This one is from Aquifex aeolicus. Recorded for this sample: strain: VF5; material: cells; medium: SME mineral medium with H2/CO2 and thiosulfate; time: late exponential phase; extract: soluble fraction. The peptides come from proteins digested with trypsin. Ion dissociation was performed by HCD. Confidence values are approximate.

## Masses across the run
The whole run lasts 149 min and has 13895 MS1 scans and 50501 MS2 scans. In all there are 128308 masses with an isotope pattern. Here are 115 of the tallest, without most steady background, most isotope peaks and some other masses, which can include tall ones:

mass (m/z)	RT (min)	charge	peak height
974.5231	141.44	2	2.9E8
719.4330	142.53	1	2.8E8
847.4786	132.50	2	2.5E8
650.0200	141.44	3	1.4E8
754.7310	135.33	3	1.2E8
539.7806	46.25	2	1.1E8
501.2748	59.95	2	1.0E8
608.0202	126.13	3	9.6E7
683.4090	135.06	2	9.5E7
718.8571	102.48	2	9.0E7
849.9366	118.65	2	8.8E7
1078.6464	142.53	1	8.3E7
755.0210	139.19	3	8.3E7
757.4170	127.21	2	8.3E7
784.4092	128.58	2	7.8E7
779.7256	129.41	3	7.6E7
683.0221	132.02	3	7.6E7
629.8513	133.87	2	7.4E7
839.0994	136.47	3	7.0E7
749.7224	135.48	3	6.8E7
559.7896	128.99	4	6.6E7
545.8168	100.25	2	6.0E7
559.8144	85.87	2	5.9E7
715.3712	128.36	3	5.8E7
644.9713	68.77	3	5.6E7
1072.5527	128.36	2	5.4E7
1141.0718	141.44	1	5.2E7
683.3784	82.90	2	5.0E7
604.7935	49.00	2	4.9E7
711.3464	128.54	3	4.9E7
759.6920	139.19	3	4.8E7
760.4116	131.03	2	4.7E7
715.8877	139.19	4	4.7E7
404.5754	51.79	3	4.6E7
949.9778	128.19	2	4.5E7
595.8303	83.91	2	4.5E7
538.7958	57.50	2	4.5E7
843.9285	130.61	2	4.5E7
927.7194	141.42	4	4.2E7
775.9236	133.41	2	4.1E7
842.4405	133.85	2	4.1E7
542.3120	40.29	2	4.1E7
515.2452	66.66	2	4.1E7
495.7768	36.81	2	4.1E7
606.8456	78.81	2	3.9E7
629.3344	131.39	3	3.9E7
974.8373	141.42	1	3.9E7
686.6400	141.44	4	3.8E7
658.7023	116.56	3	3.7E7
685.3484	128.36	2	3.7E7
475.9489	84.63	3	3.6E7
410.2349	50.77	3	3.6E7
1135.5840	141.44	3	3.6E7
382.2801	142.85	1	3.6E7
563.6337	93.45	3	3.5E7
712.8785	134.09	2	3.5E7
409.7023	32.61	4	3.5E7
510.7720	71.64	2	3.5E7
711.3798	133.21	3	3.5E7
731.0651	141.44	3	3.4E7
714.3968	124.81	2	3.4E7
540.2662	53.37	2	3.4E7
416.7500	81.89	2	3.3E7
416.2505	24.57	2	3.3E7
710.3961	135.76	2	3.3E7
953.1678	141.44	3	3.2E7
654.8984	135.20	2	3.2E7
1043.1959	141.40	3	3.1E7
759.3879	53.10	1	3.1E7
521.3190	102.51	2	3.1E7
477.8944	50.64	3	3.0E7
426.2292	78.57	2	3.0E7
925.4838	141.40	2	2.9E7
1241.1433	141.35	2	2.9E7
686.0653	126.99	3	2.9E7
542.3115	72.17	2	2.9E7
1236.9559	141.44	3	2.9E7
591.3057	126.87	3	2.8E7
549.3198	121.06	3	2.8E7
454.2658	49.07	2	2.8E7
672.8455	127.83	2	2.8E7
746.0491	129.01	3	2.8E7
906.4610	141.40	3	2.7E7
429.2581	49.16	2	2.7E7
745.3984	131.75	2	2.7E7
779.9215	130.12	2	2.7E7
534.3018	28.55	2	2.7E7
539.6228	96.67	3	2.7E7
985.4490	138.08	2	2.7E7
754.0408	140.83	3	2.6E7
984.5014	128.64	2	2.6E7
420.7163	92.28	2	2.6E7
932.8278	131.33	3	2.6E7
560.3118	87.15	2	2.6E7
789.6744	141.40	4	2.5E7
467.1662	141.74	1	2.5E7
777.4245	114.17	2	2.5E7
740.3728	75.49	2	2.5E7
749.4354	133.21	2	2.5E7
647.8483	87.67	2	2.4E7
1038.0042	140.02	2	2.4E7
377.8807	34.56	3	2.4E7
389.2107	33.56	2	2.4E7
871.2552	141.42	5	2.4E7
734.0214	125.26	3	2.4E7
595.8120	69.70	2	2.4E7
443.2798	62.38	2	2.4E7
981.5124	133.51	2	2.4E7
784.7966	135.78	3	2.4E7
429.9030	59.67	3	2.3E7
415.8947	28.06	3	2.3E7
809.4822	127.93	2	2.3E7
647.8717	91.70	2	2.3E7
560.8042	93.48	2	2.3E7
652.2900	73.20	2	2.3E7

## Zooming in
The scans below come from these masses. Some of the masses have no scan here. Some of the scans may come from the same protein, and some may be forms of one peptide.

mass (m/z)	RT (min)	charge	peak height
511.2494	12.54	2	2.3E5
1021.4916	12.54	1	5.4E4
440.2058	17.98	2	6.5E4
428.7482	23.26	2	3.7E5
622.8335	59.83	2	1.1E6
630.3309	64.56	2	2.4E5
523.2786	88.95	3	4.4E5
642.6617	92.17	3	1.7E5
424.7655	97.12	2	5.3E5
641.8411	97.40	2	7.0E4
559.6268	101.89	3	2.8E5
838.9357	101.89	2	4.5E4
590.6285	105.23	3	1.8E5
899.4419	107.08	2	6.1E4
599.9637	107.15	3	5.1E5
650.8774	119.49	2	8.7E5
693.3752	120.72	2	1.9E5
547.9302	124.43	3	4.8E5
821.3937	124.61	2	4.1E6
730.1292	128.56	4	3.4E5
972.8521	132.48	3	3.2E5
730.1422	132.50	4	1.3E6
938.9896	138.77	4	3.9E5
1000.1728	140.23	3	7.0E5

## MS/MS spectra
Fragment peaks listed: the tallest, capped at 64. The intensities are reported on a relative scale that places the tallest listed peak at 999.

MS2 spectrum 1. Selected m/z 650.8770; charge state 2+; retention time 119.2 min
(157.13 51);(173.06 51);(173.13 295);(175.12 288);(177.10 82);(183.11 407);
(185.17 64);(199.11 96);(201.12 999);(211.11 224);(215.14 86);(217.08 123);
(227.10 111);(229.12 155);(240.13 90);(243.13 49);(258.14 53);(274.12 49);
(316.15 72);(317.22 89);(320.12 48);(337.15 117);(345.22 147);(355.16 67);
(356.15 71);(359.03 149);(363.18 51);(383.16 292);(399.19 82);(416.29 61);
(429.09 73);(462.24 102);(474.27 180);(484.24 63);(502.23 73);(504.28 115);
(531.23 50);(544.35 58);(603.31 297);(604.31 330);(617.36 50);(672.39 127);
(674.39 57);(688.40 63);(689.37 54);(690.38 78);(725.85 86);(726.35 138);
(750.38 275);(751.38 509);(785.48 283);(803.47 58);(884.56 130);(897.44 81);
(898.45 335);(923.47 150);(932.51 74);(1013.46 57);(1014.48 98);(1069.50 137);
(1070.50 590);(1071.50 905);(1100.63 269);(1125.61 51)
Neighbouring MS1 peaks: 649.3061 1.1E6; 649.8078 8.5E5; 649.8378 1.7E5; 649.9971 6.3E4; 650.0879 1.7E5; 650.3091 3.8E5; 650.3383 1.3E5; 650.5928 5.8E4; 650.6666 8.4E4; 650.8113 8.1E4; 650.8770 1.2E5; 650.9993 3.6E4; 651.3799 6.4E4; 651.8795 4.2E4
Explained peaks:
  201.12 b2
  183.11 b2-18
  173.13 a2
  785.48 y7
  1100.63 y10
  884.56 y8
  672.39 y6
  317.22 y3
  399.19 b4-18
  316.15 internal SEV
  416.29 y4
  544.35 y5
Possible sequences: {"SLSEVIQQVGLK": 0.99}
Further peaks fit a co-eluting peptide: EVGDFFEEAVR/2 at m/z 649.31, with y1 175.12, b2 229.12, y3 345.22, y4 474.27, y5 603.31, y6 750.38, y7 897.44

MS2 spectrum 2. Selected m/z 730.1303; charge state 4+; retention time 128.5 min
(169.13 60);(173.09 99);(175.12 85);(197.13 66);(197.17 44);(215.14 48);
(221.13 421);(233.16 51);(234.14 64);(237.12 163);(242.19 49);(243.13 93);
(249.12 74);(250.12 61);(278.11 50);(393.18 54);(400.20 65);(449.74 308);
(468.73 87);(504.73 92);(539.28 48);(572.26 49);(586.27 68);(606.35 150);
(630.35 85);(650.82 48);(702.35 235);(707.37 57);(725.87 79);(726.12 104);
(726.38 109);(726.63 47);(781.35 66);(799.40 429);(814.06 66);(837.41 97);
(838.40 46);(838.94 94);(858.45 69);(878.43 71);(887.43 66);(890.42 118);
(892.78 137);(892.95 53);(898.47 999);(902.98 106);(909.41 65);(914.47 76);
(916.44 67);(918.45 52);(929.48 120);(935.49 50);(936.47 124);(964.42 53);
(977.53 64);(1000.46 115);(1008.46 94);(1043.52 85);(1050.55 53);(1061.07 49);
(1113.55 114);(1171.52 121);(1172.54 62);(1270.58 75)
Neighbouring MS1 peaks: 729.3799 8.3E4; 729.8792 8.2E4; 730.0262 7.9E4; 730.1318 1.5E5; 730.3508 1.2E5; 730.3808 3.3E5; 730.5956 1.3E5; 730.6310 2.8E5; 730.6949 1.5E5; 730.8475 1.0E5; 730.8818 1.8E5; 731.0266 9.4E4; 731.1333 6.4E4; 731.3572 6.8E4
Explained peaks:
  799.40 y7
  702.35 y6
  892.78 y23^3+
  936.47 y8
  1000.46 b8
  1113.55 b9
  902.98 y16^2+
  726.12 precursor-17^4+ iso1
  837.41 b7
  838.94 y15^2+
  468.73 y8^2+
  725.87 precursor-17^4+
  878.43 b15^2+
  400.20 y7^2+
  234.14 y2
  393.18 internal FSAS
  918.45 y8-18
  242.19 b2
  539.28 y5
Possible sequences: {"KLSEYSEYIKENTGLLLHPYFSASK": 0.90}

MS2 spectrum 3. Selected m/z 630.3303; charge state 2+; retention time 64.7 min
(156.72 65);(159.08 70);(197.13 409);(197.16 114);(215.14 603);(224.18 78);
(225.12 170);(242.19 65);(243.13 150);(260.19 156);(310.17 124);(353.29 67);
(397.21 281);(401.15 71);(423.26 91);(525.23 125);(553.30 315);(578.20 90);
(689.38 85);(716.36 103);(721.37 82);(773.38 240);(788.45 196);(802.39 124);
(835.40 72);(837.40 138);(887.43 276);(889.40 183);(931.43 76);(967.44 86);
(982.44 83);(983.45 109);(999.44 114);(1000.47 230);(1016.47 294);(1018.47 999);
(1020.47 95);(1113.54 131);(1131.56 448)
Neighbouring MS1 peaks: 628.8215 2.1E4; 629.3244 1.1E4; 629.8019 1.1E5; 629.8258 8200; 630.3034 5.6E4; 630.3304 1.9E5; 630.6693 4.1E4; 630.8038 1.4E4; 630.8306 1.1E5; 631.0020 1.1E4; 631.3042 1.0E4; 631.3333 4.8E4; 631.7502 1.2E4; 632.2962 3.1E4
Compared with scan 2, this peptide measures about 1657.85 Da lighter. The peaks in common include that scan's b2, b7, b8 and b9.
Explained peaks:
  1018.47 y8
  1131.56 y9
  1000.47 b8
  260.19 y2
  837.40 b7
  1113.54 b9
  802.39 y6
  983.45 b8-17
  423.26 y3
  982.44 b8-18
  224.18 b2-18
  931.43 y7
  242.19 b2
Possible sequences: {"KLSEYSEYIK": 0.99}

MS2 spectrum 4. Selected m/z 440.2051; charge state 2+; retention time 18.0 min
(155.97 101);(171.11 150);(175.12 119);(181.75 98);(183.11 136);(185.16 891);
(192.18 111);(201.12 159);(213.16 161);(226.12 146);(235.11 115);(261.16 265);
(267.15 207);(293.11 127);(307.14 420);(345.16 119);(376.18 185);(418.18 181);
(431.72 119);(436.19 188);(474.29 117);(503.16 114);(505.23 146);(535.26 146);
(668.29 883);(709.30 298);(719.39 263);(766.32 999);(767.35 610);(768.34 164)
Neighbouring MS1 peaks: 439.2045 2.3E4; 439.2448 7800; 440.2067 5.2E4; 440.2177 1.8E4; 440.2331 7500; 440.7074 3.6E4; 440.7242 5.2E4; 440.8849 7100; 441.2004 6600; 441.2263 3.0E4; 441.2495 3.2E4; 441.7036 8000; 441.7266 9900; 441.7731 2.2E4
Explained peaks:
  766.32 y6
  307.14 y2
  709.30 y5
  436.19 y3
  418.18 y3-18
  171.11 b2
  535.26 y4
  345.16 b3
Possible sequences: {"LGC(+71.04)VEC(+57.02)K": 0.90}

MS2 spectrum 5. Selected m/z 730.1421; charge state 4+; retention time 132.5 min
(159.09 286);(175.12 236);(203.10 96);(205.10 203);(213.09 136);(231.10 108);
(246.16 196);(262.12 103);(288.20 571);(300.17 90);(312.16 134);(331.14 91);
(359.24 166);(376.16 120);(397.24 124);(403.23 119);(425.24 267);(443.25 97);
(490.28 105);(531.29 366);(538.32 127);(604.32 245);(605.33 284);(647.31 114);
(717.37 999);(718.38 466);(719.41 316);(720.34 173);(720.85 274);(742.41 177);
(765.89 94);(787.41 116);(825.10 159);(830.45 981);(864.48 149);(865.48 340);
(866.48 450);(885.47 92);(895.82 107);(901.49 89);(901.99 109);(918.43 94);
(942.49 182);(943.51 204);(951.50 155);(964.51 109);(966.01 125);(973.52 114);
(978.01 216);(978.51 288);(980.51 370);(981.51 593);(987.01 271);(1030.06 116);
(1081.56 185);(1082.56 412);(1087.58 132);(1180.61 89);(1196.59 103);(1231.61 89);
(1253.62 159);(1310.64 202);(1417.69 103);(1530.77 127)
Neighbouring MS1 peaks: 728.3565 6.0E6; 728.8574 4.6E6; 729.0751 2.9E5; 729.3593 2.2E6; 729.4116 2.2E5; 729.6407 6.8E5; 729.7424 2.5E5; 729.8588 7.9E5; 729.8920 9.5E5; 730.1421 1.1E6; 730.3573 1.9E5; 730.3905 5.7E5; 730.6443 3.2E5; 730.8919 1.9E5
Explained peaks:
  717.37 y5
  830.45 y6
  288.20 y2
  531.29 y4
  978.51 b17-17^2+
  159.09 imm(W)
  987.01 b17^2+
  425.24 b4-18
  175.12 y1
  978.01 b17-18^2+
  942.49 b16-18^2+
  742.41 b6
  825.10 y20^3+
  951.50 b16^2+
  213.09 b2-18
  312.16 b3-18
  1087.58 y18^2+
  538.32 b5-18
  966.01 y16^2+
  403.23 y3
  1030.06 y17^2+
  787.41 y19^3+
  901.99 y15^2+ iso1
  231.10 b2
  895.82 y22^3+
  443.25 b4
  203.10 a2
  885.47 b15-18^2+
  300.17 internal LW
  1180.61 y19^2+
  901.49 y15^2+
Possible sequences: {"ETVILWDKETGRPVYNAILWQDLR via the M+2 peak": 0.99}

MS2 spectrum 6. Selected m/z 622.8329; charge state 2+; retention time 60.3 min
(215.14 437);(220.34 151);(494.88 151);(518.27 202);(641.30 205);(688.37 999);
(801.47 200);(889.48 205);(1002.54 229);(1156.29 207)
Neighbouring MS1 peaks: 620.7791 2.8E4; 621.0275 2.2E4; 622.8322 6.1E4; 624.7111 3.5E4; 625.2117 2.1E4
Explained peaks:
  688.37 y6
  215.14 a2
  1002.54 y9
  518.27 y4
  801.47 y7
Possible sequences: {"EINSIGITNQR": 0.90}

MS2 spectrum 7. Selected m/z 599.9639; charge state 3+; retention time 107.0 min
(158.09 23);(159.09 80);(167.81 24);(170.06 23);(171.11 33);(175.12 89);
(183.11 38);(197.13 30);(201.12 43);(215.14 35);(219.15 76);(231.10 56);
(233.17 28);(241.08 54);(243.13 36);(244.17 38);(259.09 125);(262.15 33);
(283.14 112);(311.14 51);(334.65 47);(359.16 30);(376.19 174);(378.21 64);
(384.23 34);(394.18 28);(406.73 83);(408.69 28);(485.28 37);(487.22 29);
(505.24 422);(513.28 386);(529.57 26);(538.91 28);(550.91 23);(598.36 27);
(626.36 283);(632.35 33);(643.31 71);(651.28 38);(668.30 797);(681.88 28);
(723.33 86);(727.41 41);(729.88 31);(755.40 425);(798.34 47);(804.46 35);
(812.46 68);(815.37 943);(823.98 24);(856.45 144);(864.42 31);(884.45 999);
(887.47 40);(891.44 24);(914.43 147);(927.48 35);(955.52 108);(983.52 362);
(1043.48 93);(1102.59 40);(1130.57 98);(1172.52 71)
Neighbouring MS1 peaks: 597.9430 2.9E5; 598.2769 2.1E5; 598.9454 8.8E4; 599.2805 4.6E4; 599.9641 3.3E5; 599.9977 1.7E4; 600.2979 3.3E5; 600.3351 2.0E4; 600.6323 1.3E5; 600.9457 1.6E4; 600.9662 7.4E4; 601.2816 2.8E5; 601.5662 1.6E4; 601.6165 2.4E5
Explained peaks:
  884.45 b7
  815.37 y6
  668.30 y5
  755.40 b6
  505.24 y4
  513.28 b4
  983.52 b8
  626.36 b5
  376.19 y3
  914.43 y7
  856.45 a7
  259.09 internal EE
  283.14 internal FY-28
  955.52 a8
  1130.57 b9
  1043.48 y8
  175.12 y1
  643.31 y10^2+
  1172.52 y9
  378.21 b6^2+
  231.10 internal EE-28
  241.08 internal EE-18
  311.14 internal FY
  798.34 y6-17
  334.65 y5^2+
  727.41 a6
  1102.59 a9
  651.28 y5-17
  485.28 a4
  243.13 internal EI
  215.14 internal EI-28
  384.23 b3
  262.15 y2
  359.16 y3-17
  487.22 y4-18
  158.09 y1-17
Possible sequences: {"RINEIEEVFYENSR": 0.99}

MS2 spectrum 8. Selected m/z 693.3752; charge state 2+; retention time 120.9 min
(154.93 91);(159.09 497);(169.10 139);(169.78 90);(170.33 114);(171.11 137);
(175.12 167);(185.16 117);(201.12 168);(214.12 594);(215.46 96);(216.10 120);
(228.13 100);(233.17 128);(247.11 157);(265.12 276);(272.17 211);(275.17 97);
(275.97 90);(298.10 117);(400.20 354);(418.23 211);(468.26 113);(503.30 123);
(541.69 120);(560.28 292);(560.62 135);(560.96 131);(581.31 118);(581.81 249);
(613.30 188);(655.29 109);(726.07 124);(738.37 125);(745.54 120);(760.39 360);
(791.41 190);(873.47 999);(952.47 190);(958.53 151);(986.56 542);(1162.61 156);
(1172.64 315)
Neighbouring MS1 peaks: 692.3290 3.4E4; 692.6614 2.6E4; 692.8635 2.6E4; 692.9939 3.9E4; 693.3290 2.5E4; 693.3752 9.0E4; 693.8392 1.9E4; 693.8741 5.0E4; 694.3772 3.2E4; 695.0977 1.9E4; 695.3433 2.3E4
Explained peaks:
  873.47 y8
  214.12 b2
  986.56 y9
  159.09 imm(W)
  760.39 y7
  400.20 b3
  1172.64 y10
  418.23 y4
  738.37 b6-17
Possible sequences: {"VNWIIENVN(+0.98)GVK": 0.75}

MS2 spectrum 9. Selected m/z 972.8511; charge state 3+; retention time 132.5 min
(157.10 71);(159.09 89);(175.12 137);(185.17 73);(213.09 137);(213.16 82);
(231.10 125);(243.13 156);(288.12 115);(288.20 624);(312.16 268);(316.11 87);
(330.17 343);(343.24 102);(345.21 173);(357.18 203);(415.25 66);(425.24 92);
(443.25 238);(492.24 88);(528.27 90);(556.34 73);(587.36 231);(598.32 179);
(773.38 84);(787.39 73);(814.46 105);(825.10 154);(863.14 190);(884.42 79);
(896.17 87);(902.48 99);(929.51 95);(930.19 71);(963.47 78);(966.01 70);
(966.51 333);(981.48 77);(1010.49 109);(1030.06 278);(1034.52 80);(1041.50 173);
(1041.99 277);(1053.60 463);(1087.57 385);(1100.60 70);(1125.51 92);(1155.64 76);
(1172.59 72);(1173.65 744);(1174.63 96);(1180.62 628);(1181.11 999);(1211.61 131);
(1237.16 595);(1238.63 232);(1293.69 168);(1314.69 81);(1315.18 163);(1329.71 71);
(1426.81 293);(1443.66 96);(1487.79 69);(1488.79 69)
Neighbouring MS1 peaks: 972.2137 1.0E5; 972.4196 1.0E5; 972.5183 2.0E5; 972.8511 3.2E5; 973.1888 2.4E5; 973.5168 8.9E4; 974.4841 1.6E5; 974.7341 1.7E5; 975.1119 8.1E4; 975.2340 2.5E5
Explained peaks:
  1181.11 y19^2+ iso1
  1180.62 y19^2+
  288.20 y2
  1237.16 y20^2+
  1087.57 y18^2+
  330.17 b3
  966.51 precursor-18^3+
  1030.06 y17^2+
  312.16 b3-18
  443.25 b4
  357.18 internal QDL
  1293.69 y21^2+
  175.12 y1
  213.09 b2-18
  231.10 b2
  288.12 internal ETG
  425.24 b4-18
  159.09 imm(W)
  1314.69 b22^2+
  556.34 b5
  966.01 y16^2+
  1488.79 y12 iso1
  1487.79 y12
  415.25 a4
Possible sequences: {"ETVILWDKETGRPVYNAILWQDLR via the M+1 peak": 0.90}

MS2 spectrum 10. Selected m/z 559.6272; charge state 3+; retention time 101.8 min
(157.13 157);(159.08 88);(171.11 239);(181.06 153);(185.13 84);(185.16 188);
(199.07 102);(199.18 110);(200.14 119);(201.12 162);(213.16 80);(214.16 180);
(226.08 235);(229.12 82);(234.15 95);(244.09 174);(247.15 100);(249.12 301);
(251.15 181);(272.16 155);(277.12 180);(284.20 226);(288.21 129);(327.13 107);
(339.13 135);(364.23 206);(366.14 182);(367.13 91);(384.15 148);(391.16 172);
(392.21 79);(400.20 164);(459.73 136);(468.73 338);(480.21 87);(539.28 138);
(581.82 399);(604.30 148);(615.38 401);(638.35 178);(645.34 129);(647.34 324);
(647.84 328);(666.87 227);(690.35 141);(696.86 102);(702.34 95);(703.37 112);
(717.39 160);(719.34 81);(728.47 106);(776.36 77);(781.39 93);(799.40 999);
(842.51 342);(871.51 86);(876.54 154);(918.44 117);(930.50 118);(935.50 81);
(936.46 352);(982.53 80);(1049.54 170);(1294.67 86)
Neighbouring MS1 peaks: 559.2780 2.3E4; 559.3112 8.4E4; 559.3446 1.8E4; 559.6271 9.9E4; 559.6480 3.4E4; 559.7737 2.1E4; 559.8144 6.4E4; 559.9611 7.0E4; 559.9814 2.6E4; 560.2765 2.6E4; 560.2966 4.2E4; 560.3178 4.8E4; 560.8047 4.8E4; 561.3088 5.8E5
Relative to scan 2, the neutral mass is about 1240.63 Da lighter. Recurring here: that scan's y2, y5, y6, y7, y7^2+, y8 and y8^2+.
Explained peaks:
  799.40 y7
  581.82 y10^2+
  936.46 y8
  468.73 y8^2+
  226.08 b2-18
  666.87 y12^2+
  284.20 internal GLL
  364.23 internal LLH
  638.35 y11^2+
  244.09 b2
  1049.54 y9
  400.20 y7^2+
  717.39 y13^2+
  272.16 internal TGL
  384.15 b4-18
  539.28 y5
  459.73 y8-18^2+
  918.44 y8-18
  327.13 b3-18
  234.15 y2
  702.34 y6
  781.39 y7-18
  392.21 y4
Possible sequences: {"ENTGLLLHPYFSASK": 0.99}

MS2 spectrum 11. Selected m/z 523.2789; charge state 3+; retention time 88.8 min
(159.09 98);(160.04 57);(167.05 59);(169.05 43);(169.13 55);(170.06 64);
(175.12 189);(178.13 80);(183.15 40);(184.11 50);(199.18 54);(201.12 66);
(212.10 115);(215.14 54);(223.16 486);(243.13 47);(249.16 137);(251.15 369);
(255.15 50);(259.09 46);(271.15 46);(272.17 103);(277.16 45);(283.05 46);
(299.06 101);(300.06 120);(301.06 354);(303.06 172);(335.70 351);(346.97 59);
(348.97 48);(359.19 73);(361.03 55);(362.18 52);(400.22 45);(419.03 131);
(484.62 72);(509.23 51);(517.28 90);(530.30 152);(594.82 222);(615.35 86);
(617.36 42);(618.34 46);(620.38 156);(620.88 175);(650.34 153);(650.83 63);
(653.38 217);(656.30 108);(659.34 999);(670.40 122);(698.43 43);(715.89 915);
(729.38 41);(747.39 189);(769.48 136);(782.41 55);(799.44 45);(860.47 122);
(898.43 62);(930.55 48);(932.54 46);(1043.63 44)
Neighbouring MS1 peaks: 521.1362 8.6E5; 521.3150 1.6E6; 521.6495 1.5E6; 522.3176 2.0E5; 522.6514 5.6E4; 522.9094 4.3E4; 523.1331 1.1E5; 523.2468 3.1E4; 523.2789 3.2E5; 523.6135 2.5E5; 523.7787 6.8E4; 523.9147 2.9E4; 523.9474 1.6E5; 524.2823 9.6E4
Explained peaks:
  659.34 y10^2+
  715.89 y11^2+
  223.16 a2
  251.15 b2
  335.70 y5^2+
  594.82 y9^2+
  653.38 y5-17
  175.12 y1
  650.34 y10-18^2+
  530.30 y8^2+
  670.40 y5
  656.30 b5
  517.28 precursor-18^3+
  650.83 y10-17^2+
  898.43 b7
  782.41 y6-17
  215.14 internal LE-28
  362.18 b3-18
  509.23 b4
  243.13 internal LE
  259.09 internal EE
  799.44 y6
  400.22 y6^2+
Possible sequences: {"HLEEFLEPIRER": 0.99}

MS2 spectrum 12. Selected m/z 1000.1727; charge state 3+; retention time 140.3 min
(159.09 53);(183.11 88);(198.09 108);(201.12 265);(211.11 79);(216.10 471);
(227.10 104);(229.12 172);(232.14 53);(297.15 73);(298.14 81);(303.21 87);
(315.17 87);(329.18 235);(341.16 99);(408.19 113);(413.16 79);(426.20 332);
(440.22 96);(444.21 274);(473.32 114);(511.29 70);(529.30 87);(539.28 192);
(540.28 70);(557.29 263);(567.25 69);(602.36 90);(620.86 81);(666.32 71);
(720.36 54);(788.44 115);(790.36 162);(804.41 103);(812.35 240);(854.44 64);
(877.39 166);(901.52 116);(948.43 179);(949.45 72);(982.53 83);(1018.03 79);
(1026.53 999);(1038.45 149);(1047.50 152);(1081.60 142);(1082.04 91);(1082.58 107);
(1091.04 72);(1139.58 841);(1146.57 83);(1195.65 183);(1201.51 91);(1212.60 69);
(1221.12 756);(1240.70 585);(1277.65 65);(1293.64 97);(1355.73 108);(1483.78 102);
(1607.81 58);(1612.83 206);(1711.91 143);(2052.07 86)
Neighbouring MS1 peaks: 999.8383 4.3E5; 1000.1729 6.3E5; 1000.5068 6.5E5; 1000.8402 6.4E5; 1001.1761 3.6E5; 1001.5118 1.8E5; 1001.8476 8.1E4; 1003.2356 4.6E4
Explained peaks:
  1026.53 y17^2+
  1139.58 y19^2+
  1221.12 y20^2+
  1240.70 y10
  216.10 internal SQ
  426.20 b4-18
  444.21 b4
  201.12 a2
  557.29 b5
  329.18 internal SQI
  1612.83 y13
  539.28 b5-18
  229.12 b2
  1711.91 y14
  901.52 y7
  788.44 y6
  473.32 y4
  198.09 internal SQ-18
  1355.73 y11
  227.10 internal PE
  1483.78 y12
  341.16 internal PGW
  1082.04 y18-18^2+
  602.36 y5
  303.21 y2
  529.30 a5
  315.17 internal VSQ
  2052.07 y17
  298.14 b3-18
  620.86 y10^2+
  211.11 b2-18
  297.15 internal VSQ-18
  1091.04 y18^2+
  666.32 internal PEPGWV
  1212.60 y20-17^2+
  567.25 internal PEPGW
  1277.65 y21^2+
  720.36 b6
  159.09 imm(W)
Possible sequences: {"EVSQIYPEPGWVEQDPLELWEAVRK via the M+1 peak": 0.99}

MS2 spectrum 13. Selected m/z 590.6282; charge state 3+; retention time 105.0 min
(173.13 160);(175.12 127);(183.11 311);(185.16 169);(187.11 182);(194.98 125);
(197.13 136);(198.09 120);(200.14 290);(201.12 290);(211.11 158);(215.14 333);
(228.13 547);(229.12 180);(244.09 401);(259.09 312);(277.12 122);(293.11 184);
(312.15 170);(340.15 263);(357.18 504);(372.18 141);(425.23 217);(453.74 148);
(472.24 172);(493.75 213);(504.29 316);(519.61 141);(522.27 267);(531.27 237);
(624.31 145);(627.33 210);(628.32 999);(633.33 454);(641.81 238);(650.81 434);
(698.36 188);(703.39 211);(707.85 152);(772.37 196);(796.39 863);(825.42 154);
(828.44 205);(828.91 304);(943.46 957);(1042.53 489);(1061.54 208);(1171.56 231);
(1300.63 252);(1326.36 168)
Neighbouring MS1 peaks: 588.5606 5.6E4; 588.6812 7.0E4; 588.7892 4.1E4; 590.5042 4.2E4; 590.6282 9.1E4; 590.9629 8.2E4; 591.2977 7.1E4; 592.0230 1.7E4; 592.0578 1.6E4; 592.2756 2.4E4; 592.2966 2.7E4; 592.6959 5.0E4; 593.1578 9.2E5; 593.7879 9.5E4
Explained peaks:
  943.46 y7
  796.39 y6
  228.13 b2
  357.18 b3
  1042.53 y8
  633.33 y5
  650.81 y10^2+
  244.09 internal NE
  504.29 y4
  259.09 internal EE
  828.91 y13^2+
  201.12 internal EV-28
  200.14 a2
  340.15 b3-17
  1300.63 y10
  641.81 y10-18^2+
  1171.56 y9
  698.36 y11-18^2+
  293.11 internal YE
  229.12 internal EV
  472.24 y7^2+
  211.11 b2-17
Possible sequences: {"INEIEEVFYENSRK": 0.99}

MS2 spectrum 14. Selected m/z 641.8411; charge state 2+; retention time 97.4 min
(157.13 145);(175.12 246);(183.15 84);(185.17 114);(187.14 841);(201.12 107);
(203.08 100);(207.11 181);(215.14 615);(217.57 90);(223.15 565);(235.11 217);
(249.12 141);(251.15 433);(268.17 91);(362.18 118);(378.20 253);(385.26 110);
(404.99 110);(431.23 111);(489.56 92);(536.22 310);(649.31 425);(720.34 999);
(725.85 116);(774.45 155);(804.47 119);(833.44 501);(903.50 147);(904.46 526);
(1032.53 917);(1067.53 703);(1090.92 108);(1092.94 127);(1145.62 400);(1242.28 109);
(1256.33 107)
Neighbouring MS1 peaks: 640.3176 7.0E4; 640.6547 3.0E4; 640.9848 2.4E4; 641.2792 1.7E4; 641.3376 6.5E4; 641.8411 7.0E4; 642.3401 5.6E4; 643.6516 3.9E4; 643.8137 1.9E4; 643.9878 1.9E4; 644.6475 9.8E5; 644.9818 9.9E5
Against scan 11, the neutral mass is about 285.15 Da lighter. Recurring here: scan 11's b2 and y1. Moved by the same mass: that scan's y5 to 385.26 (y3 here).
Explained peaks:
  1032.53 y8
  223.15 a2
  251.15 b2
  1145.62 y9
  175.12 y1
  774.45 y6
  903.50 y7
  362.18 b3-18
  385.26 y3
Possible sequences: {"HLEEFLEPIR": 0.95}
Further peaks fit a co-eluting peptide: TLYALALC(+57.02)NSR/2 at m/z 641.33, with b2 215.14, b3 378.20, y4 536.22, y5 649.31, y6 720.34, y8 904.46, y9 1067.53

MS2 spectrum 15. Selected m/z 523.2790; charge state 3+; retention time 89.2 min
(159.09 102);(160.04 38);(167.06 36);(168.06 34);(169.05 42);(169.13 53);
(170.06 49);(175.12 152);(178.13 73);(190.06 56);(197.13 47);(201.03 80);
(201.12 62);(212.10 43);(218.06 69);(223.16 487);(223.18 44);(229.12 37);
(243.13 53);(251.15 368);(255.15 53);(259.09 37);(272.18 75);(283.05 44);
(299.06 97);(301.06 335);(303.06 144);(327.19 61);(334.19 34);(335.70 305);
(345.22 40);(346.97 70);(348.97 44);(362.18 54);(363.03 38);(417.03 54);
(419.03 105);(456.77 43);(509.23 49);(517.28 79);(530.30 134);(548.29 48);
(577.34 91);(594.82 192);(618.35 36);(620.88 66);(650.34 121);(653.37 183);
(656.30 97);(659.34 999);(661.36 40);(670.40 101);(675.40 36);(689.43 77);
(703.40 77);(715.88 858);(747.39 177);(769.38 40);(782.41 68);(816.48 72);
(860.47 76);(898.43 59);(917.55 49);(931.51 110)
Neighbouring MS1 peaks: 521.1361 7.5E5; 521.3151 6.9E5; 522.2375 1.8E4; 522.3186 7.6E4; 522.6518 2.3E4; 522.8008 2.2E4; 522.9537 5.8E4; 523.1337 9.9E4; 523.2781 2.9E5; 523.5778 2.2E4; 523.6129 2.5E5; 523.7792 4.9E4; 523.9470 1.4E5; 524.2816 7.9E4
Same precursor as scan 11 and at about the same time. Recurring here: that scan's b7, y1, y5, y5^2+, y8^2+, y9^2+, y10^2+ and y11^2+.
Explained peaks:
  659.34 y10^2+
  715.88 y11^2+
  223.16 a2
  251.15 b2
  335.70 y5^2+
  594.82 y9^2+
  653.37 y5-17
  175.12 y1
  530.30 y8^2+
  650.34 y10-18^2+
  670.40 y5
  656.30 b5
  517.28 precursor-18^3+
  782.41 y6-17
  327.19 y5-17^2+
  898.43 b7
  362.18 b3-18
  243.13 internal LE
  509.23 b4
  456.77 y7^2+
  769.38 b6
  259.09 internal EE
Possible sequences: {"HLEEFLEPIRER": 0.99}

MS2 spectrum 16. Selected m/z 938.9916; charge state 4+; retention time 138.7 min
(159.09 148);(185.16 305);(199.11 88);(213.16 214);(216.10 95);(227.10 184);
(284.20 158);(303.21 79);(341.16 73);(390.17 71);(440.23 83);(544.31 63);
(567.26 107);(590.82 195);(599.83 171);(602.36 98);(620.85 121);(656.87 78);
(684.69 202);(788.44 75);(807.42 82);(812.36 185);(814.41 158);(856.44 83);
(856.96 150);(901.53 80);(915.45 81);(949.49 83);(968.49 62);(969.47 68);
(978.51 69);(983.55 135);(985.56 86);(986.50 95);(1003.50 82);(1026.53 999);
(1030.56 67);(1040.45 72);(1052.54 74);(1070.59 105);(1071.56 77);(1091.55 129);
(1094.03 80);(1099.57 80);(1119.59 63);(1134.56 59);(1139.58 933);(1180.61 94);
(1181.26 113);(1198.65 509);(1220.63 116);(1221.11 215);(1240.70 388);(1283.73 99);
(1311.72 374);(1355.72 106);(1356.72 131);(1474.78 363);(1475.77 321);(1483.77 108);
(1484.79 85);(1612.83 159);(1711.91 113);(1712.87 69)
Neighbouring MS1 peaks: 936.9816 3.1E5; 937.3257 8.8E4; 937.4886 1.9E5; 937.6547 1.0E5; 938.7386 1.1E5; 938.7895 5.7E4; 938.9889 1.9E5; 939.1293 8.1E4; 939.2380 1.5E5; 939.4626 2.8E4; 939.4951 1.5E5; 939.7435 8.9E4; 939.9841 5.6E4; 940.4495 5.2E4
Explained peaks:
  1026.53 y17^2+
  1139.58 y19^2+
  1198.65 b11
  1240.70 y10
  1311.72 b12
  1474.78 b13
  185.16 a2
  1221.11 y20^2+
  213.16 b2
  684.69 y17^3+
  590.82 b11-18^2+
  227.10 internal PE
  599.83 b11^2+
  1612.83 y13
  284.20 b3
  814.41 y20^3+
  159.09 imm(W)
  983.55 b9
  1356.72 y11 iso1
  620.85 y10^2+
  1711.91 y14
  1483.77 y12
  567.26 internal PEPGW
  1355.72 y11
  1070.59 b10
  1283.73 a12
  602.36 y5
  216.10 internal SQ
  1180.61 y30^3+
  199.11 internal PE-28
  856.44 y14^2+
  949.49 y15^2+
  440.23 internal PGWV
  901.53 y7
  303.21 y2
  788.44 y6
  341.16 internal PGW
  390.17 internal YPE
  1030.56 y8
Possible sequences: {"IVAISDREVSQIYPEPGWVEQDPLELWEAVRK via the M+1 peak": 0.99}

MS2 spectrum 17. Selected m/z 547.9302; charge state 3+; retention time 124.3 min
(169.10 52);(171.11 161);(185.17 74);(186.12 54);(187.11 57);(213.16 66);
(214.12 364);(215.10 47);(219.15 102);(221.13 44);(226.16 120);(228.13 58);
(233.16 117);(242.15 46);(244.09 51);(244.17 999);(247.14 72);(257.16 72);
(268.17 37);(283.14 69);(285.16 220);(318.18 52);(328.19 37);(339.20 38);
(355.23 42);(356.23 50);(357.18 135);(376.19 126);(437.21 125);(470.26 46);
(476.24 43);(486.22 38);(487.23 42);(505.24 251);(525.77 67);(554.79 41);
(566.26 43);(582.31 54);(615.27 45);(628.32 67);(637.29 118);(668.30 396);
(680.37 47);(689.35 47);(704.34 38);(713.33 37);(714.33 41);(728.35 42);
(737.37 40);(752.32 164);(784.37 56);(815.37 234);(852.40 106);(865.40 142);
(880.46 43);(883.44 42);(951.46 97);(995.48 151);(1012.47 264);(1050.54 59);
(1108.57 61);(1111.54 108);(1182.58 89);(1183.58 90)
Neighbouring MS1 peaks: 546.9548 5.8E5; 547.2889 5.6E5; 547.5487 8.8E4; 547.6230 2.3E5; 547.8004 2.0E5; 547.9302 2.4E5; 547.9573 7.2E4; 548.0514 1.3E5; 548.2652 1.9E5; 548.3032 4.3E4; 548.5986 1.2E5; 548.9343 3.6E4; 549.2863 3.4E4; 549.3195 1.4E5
Compared with scan 13, this peptide measures about 128.09 Da lighter. Recurring here: that scan's b2 and b3. Moved by the same mass: that scan's y4 to 376.19 (y3 here), y5 to 505.24 (y4 here), y6 to 668.30 (y5 here), y7 to 815.37 (y6 here).
Explained peaks:
  668.30 y5
  505.24 y4
  815.37 y6
  357.18 b3
  376.19 y3
  228.13 b2
  470.26 b4
  487.23 y4-18
  728.35 b6
Possible sequences: {"INEIEEVFYENSR": 0.99}
Further peaks fit a co-eluting peptide: GGVAVFIDAEHALDPK/3 at m/z 546.95, with b3 214.12, y2 244.17, b4 285.16, y6 680.37, y8 880.46, y9 995.48, y10 1108.57

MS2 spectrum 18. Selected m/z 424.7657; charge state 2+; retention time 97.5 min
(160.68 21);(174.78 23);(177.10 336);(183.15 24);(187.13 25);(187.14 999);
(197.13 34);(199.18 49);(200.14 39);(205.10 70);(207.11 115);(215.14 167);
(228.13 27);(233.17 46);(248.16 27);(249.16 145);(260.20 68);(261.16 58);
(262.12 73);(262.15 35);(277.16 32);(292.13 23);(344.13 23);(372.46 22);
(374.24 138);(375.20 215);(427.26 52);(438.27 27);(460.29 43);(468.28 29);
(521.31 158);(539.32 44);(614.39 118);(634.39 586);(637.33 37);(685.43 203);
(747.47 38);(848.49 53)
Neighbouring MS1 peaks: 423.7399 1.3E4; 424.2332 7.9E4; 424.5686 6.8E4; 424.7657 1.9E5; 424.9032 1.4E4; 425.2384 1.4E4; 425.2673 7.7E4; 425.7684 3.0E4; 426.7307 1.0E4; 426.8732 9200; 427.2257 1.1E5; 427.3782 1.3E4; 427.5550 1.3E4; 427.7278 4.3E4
Explained peaks:
  187.14 a2
  634.39 y5
  375.20 internal LFN
  215.14 b2
  521.31 y4
  374.24 y3
  262.12 internal FN
  260.20 y2
  261.16 y4^2+
  200.14 internal NI-28
  747.47 y6
  197.13 b2-18
  228.13 internal NI
Possible sequences: {"TLLFNIK": 0.99}

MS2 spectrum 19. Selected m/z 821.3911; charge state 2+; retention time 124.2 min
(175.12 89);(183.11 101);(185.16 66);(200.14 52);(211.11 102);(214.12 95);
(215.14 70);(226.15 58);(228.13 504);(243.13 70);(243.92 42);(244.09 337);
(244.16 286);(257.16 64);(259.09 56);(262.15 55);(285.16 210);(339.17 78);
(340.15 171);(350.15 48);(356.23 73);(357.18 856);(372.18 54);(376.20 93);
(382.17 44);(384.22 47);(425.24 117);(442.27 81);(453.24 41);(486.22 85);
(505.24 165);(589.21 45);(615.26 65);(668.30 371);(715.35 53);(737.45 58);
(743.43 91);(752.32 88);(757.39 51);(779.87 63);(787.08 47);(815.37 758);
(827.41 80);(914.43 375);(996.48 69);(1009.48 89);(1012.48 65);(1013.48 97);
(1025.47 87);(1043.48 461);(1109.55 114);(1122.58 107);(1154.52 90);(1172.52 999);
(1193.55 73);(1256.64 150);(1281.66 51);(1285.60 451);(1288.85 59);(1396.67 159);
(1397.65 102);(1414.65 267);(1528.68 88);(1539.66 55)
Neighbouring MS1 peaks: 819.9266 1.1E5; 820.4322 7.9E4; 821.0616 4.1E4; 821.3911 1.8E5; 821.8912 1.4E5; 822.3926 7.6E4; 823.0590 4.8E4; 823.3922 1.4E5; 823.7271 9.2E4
Same neutral mass as scan 17, at another charge and at about the same time. Recurring here: scan 17's b2, b3, y3, y4, y5 and y6.
Explained peaks:
  1172.52 y9
  357.18 b3
  815.37 y6
  228.13 b2
  1043.48 y8
  1285.60 y10
  914.43 y7
  668.30 y5
  244.09 internal NE
  1414.65 y11
  340.15 b3-17
  505.24 y4
  211.11 b2-17
  376.20 y3
  1154.52 y9-18
  175.12 y1
  1528.68 y12
  1025.47 y8-18
  486.22 internal NEIE
  827.41 b7
  339.17 b3-18
  215.14 internal EI-28
  243.13 internal EI
  259.09 internal EE
  262.15 y2
  372.18 internal EIE
  200.14 a2
  453.24 b4-17
Possible sequences: {"INEIEEVFYENSR": 0.99}

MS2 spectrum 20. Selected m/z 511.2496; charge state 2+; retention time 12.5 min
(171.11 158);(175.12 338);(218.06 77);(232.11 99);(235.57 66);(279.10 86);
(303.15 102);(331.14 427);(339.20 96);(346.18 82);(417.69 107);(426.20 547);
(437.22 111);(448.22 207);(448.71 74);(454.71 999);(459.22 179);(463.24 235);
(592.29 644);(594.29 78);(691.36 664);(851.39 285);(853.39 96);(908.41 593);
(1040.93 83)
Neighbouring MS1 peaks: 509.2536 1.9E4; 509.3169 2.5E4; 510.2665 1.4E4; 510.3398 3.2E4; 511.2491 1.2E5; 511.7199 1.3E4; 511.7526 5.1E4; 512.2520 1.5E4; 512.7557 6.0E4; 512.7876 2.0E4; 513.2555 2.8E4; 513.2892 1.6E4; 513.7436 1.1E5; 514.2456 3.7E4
Compared with scan 4, the neutral mass is about 142.09 Da heavier. Recurring here: scan 4's b2. Moved by the same mass: scan 4's y5 to 851.39 (y6 here), y6 to 908.41 (y7 here).
Explained peaks:
  454.71 y7^2+
  691.36 y5
  592.29 y4
  908.41 y7
  426.20 y6^2+
  331.14 b3
  175.12 y1
  851.39 y6
  463.24 y3
  171.11 b2
  303.15 a3
  346.18 y5^2+
  218.06 internal GC(+57.02)
Possible sequences: {"LGC(+57.02)VEC(+57.02)KR": 0.99}

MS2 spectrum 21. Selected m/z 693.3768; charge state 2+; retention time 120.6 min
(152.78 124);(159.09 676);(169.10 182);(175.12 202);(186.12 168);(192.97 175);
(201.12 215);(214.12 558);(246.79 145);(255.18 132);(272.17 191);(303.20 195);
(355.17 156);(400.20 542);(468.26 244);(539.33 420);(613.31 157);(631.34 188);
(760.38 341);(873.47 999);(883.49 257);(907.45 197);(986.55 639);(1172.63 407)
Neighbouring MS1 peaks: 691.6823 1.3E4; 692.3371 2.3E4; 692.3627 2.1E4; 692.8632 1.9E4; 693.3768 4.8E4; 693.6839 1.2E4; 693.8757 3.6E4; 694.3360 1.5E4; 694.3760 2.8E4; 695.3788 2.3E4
Explained peaks:
  873.47 y8
  159.09 imm(W)
  986.55 y9
  214.12 b2
  400.20 b3
  1172.63 y10
  760.38 y7
  303.20 y3
  631.34 y6
  186.12 a2
Possible sequences: {"VNWIIENVN(+0.98)GVK": 0.85, "VNWIIEN(+0.98)VNGVK": 0.10}
The doubt is over which residue is modified.

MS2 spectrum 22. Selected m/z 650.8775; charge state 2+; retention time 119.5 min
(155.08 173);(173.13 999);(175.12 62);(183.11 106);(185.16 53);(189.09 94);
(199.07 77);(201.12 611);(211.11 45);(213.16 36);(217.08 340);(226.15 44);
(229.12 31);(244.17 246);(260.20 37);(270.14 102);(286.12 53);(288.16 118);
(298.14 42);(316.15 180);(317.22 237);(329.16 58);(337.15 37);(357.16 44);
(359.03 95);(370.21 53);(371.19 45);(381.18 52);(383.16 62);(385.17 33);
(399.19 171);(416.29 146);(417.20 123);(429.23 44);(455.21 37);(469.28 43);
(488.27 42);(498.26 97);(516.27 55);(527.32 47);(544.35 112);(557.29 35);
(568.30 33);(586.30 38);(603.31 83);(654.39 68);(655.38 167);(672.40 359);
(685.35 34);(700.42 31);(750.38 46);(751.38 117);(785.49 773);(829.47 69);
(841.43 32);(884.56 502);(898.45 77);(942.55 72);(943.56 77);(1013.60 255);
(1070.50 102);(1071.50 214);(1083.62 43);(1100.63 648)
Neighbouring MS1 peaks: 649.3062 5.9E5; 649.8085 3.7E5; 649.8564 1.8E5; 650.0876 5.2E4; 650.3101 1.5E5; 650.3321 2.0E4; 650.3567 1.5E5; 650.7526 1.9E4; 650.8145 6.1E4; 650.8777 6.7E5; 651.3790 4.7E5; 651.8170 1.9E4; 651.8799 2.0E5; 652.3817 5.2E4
The same precursor as scan 1 and at about the same time. Shared peaks include that scan's b2, y3, y4, y5, y6, y7, y8 and y10.
Explained peaks:
  173.13 a2
  785.49 y7
  1100.63 y10
  201.12 b2
  884.56 y8
  672.40 y6
  217.08 internal SE
  1013.60 y9
  317.22 y3
  316.15 internal SEV
  399.19 b4-18
  655.38 y6-17
  416.29 y4
  417.20 b4
  288.16 b3
  544.35 y5
  183.11 b2-18
  270.14 b3-18
  498.26 b5-18
  189.09 internal SE-28
  199.07 internal SE-18
  516.27 b5
  185.16 internal VI-28
  370.21 internal IQQ
  527.32 y5-17
  211.11 internal EV-18
  429.23 internal LSEV
  469.28 internal VIQQ
  488.27 a5
  298.14 internal SEV-18
  260.20 y2
  213.16 internal VI
  229.12 internal EV
Possible sequences: {"SLSEVIQQVGLK": 0.99}

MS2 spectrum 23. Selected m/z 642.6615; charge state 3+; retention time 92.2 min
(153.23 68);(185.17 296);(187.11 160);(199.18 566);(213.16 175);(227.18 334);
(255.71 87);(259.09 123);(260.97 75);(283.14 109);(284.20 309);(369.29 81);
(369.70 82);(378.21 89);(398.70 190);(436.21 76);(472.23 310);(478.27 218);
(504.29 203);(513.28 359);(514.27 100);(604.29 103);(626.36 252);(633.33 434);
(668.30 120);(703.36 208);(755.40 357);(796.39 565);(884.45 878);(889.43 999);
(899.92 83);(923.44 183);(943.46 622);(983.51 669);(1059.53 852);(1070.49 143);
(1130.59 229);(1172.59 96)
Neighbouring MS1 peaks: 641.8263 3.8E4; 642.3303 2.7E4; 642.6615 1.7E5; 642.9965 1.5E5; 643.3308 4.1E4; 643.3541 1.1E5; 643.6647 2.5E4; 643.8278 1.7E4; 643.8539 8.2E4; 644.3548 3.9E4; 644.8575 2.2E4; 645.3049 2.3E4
Relative to scan 7, this peptide measures about 128.09 Da heavier. Shared peaks include scan 7's b4, b5, b6, b6^2+, b7, b8 and b9. Shifted by that mass, divided by the ion's charge: scan 7's y3 to 504.29 (y4 here), y4 to 633.33 (y5 here), y5 to 796.39 (y6 here), y5^2+ to 398.70 (y6^2+ here), y6 to 943.46 (y7 here).
Explained peaks:
  884.45 b7
  983.51 b8
  943.46 y7
  796.39 y6
  633.33 y5
  513.28 b4
  755.40 b6
  472.23 y7^2+
  626.36 b5
  1130.59 b9
  504.29 y4
  398.70 y6^2+
  259.09 internal EE
  378.21 b6^2+
Possible sequences: {"RINEIEEVFYENSRK": 0.99}
Further peaks fit a co-eluting peptide: LLGIGEVEAQEK/2 at m/z 643.35, with b2 227.18, b3 284.20, y5 604.29, y6 703.36, y8 889.43, y10 1059.53

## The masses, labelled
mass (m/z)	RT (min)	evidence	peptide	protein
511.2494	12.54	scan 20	LGC(+57.02)VEC(+57.02)KR	trpS
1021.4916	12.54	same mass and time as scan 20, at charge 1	LGC(+57.02)VEC(+57.02)KR	trpS
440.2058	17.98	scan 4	LGC(+71.04)VEC(+57.02)K	trpS
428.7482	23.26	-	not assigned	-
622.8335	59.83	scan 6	EINSIGITNQR	glpK
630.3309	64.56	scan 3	KLSEYSEYIK	glpK
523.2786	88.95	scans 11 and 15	HLEEFLEPIRER	trpS
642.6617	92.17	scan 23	RINEIEEVFYENSRK	trpS
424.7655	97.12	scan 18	TLLFNIK	glpK
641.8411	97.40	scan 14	HLEEFLEPIR	trpS
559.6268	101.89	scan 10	ENTGLLLHPYFSASK	glpK
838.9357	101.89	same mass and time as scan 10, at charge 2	ENTGLLLHPYFSASK	glpK
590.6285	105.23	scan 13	INEIEEVFYENSRK	trpS
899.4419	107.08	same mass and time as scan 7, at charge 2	RINEIEEVFYENSR	trpS
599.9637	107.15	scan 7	RINEIEEVFYENSR	trpS
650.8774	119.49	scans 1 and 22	SLSEVIQQVGLK	glpK
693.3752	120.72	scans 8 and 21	VNWIIENVN(+0.98)GVK (site uncertain)	glpK
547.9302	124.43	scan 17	INEIEEVFYENSR	trpS
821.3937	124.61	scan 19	INEIEEVFYENSR	trpS
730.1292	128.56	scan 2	KLSEYSEYIKENTGLLLHPYFSASK	glpK
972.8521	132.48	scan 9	ETVILWDKETGRPVYNAILWQDLR via the M+1 peak	glpK
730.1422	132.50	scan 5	ETVILWDKETGRPVYNAILWQDLR via the M+2 peak	glpK
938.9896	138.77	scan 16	IVAISDREVSQIYPEPGWVEQDPLELWEAVRK via the M+1 peak	glpK
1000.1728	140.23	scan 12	EVSQIYPEPGWVEQDPLELWEAVRK via the M+1 peak	glpK

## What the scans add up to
- Scans 1, 2, 3, 5, 6, 9, 10, 12, 16, 18, 21 and 22: 10 peptides of Glycerol kinase (glpK, O66746). These scans cover residues 25-103, 110-146 and 183-189 of its 492 residues. Scan 8 may belong here too.
- Scans 4, 7, 11, 13, 14, 15, 17, 19, 20 and 23: 8 peptides of Tryptophan--tRNA ligase (trpS, O67115). These scans cover residues 332-339, 344-355 and 362-376 of its 395 residues.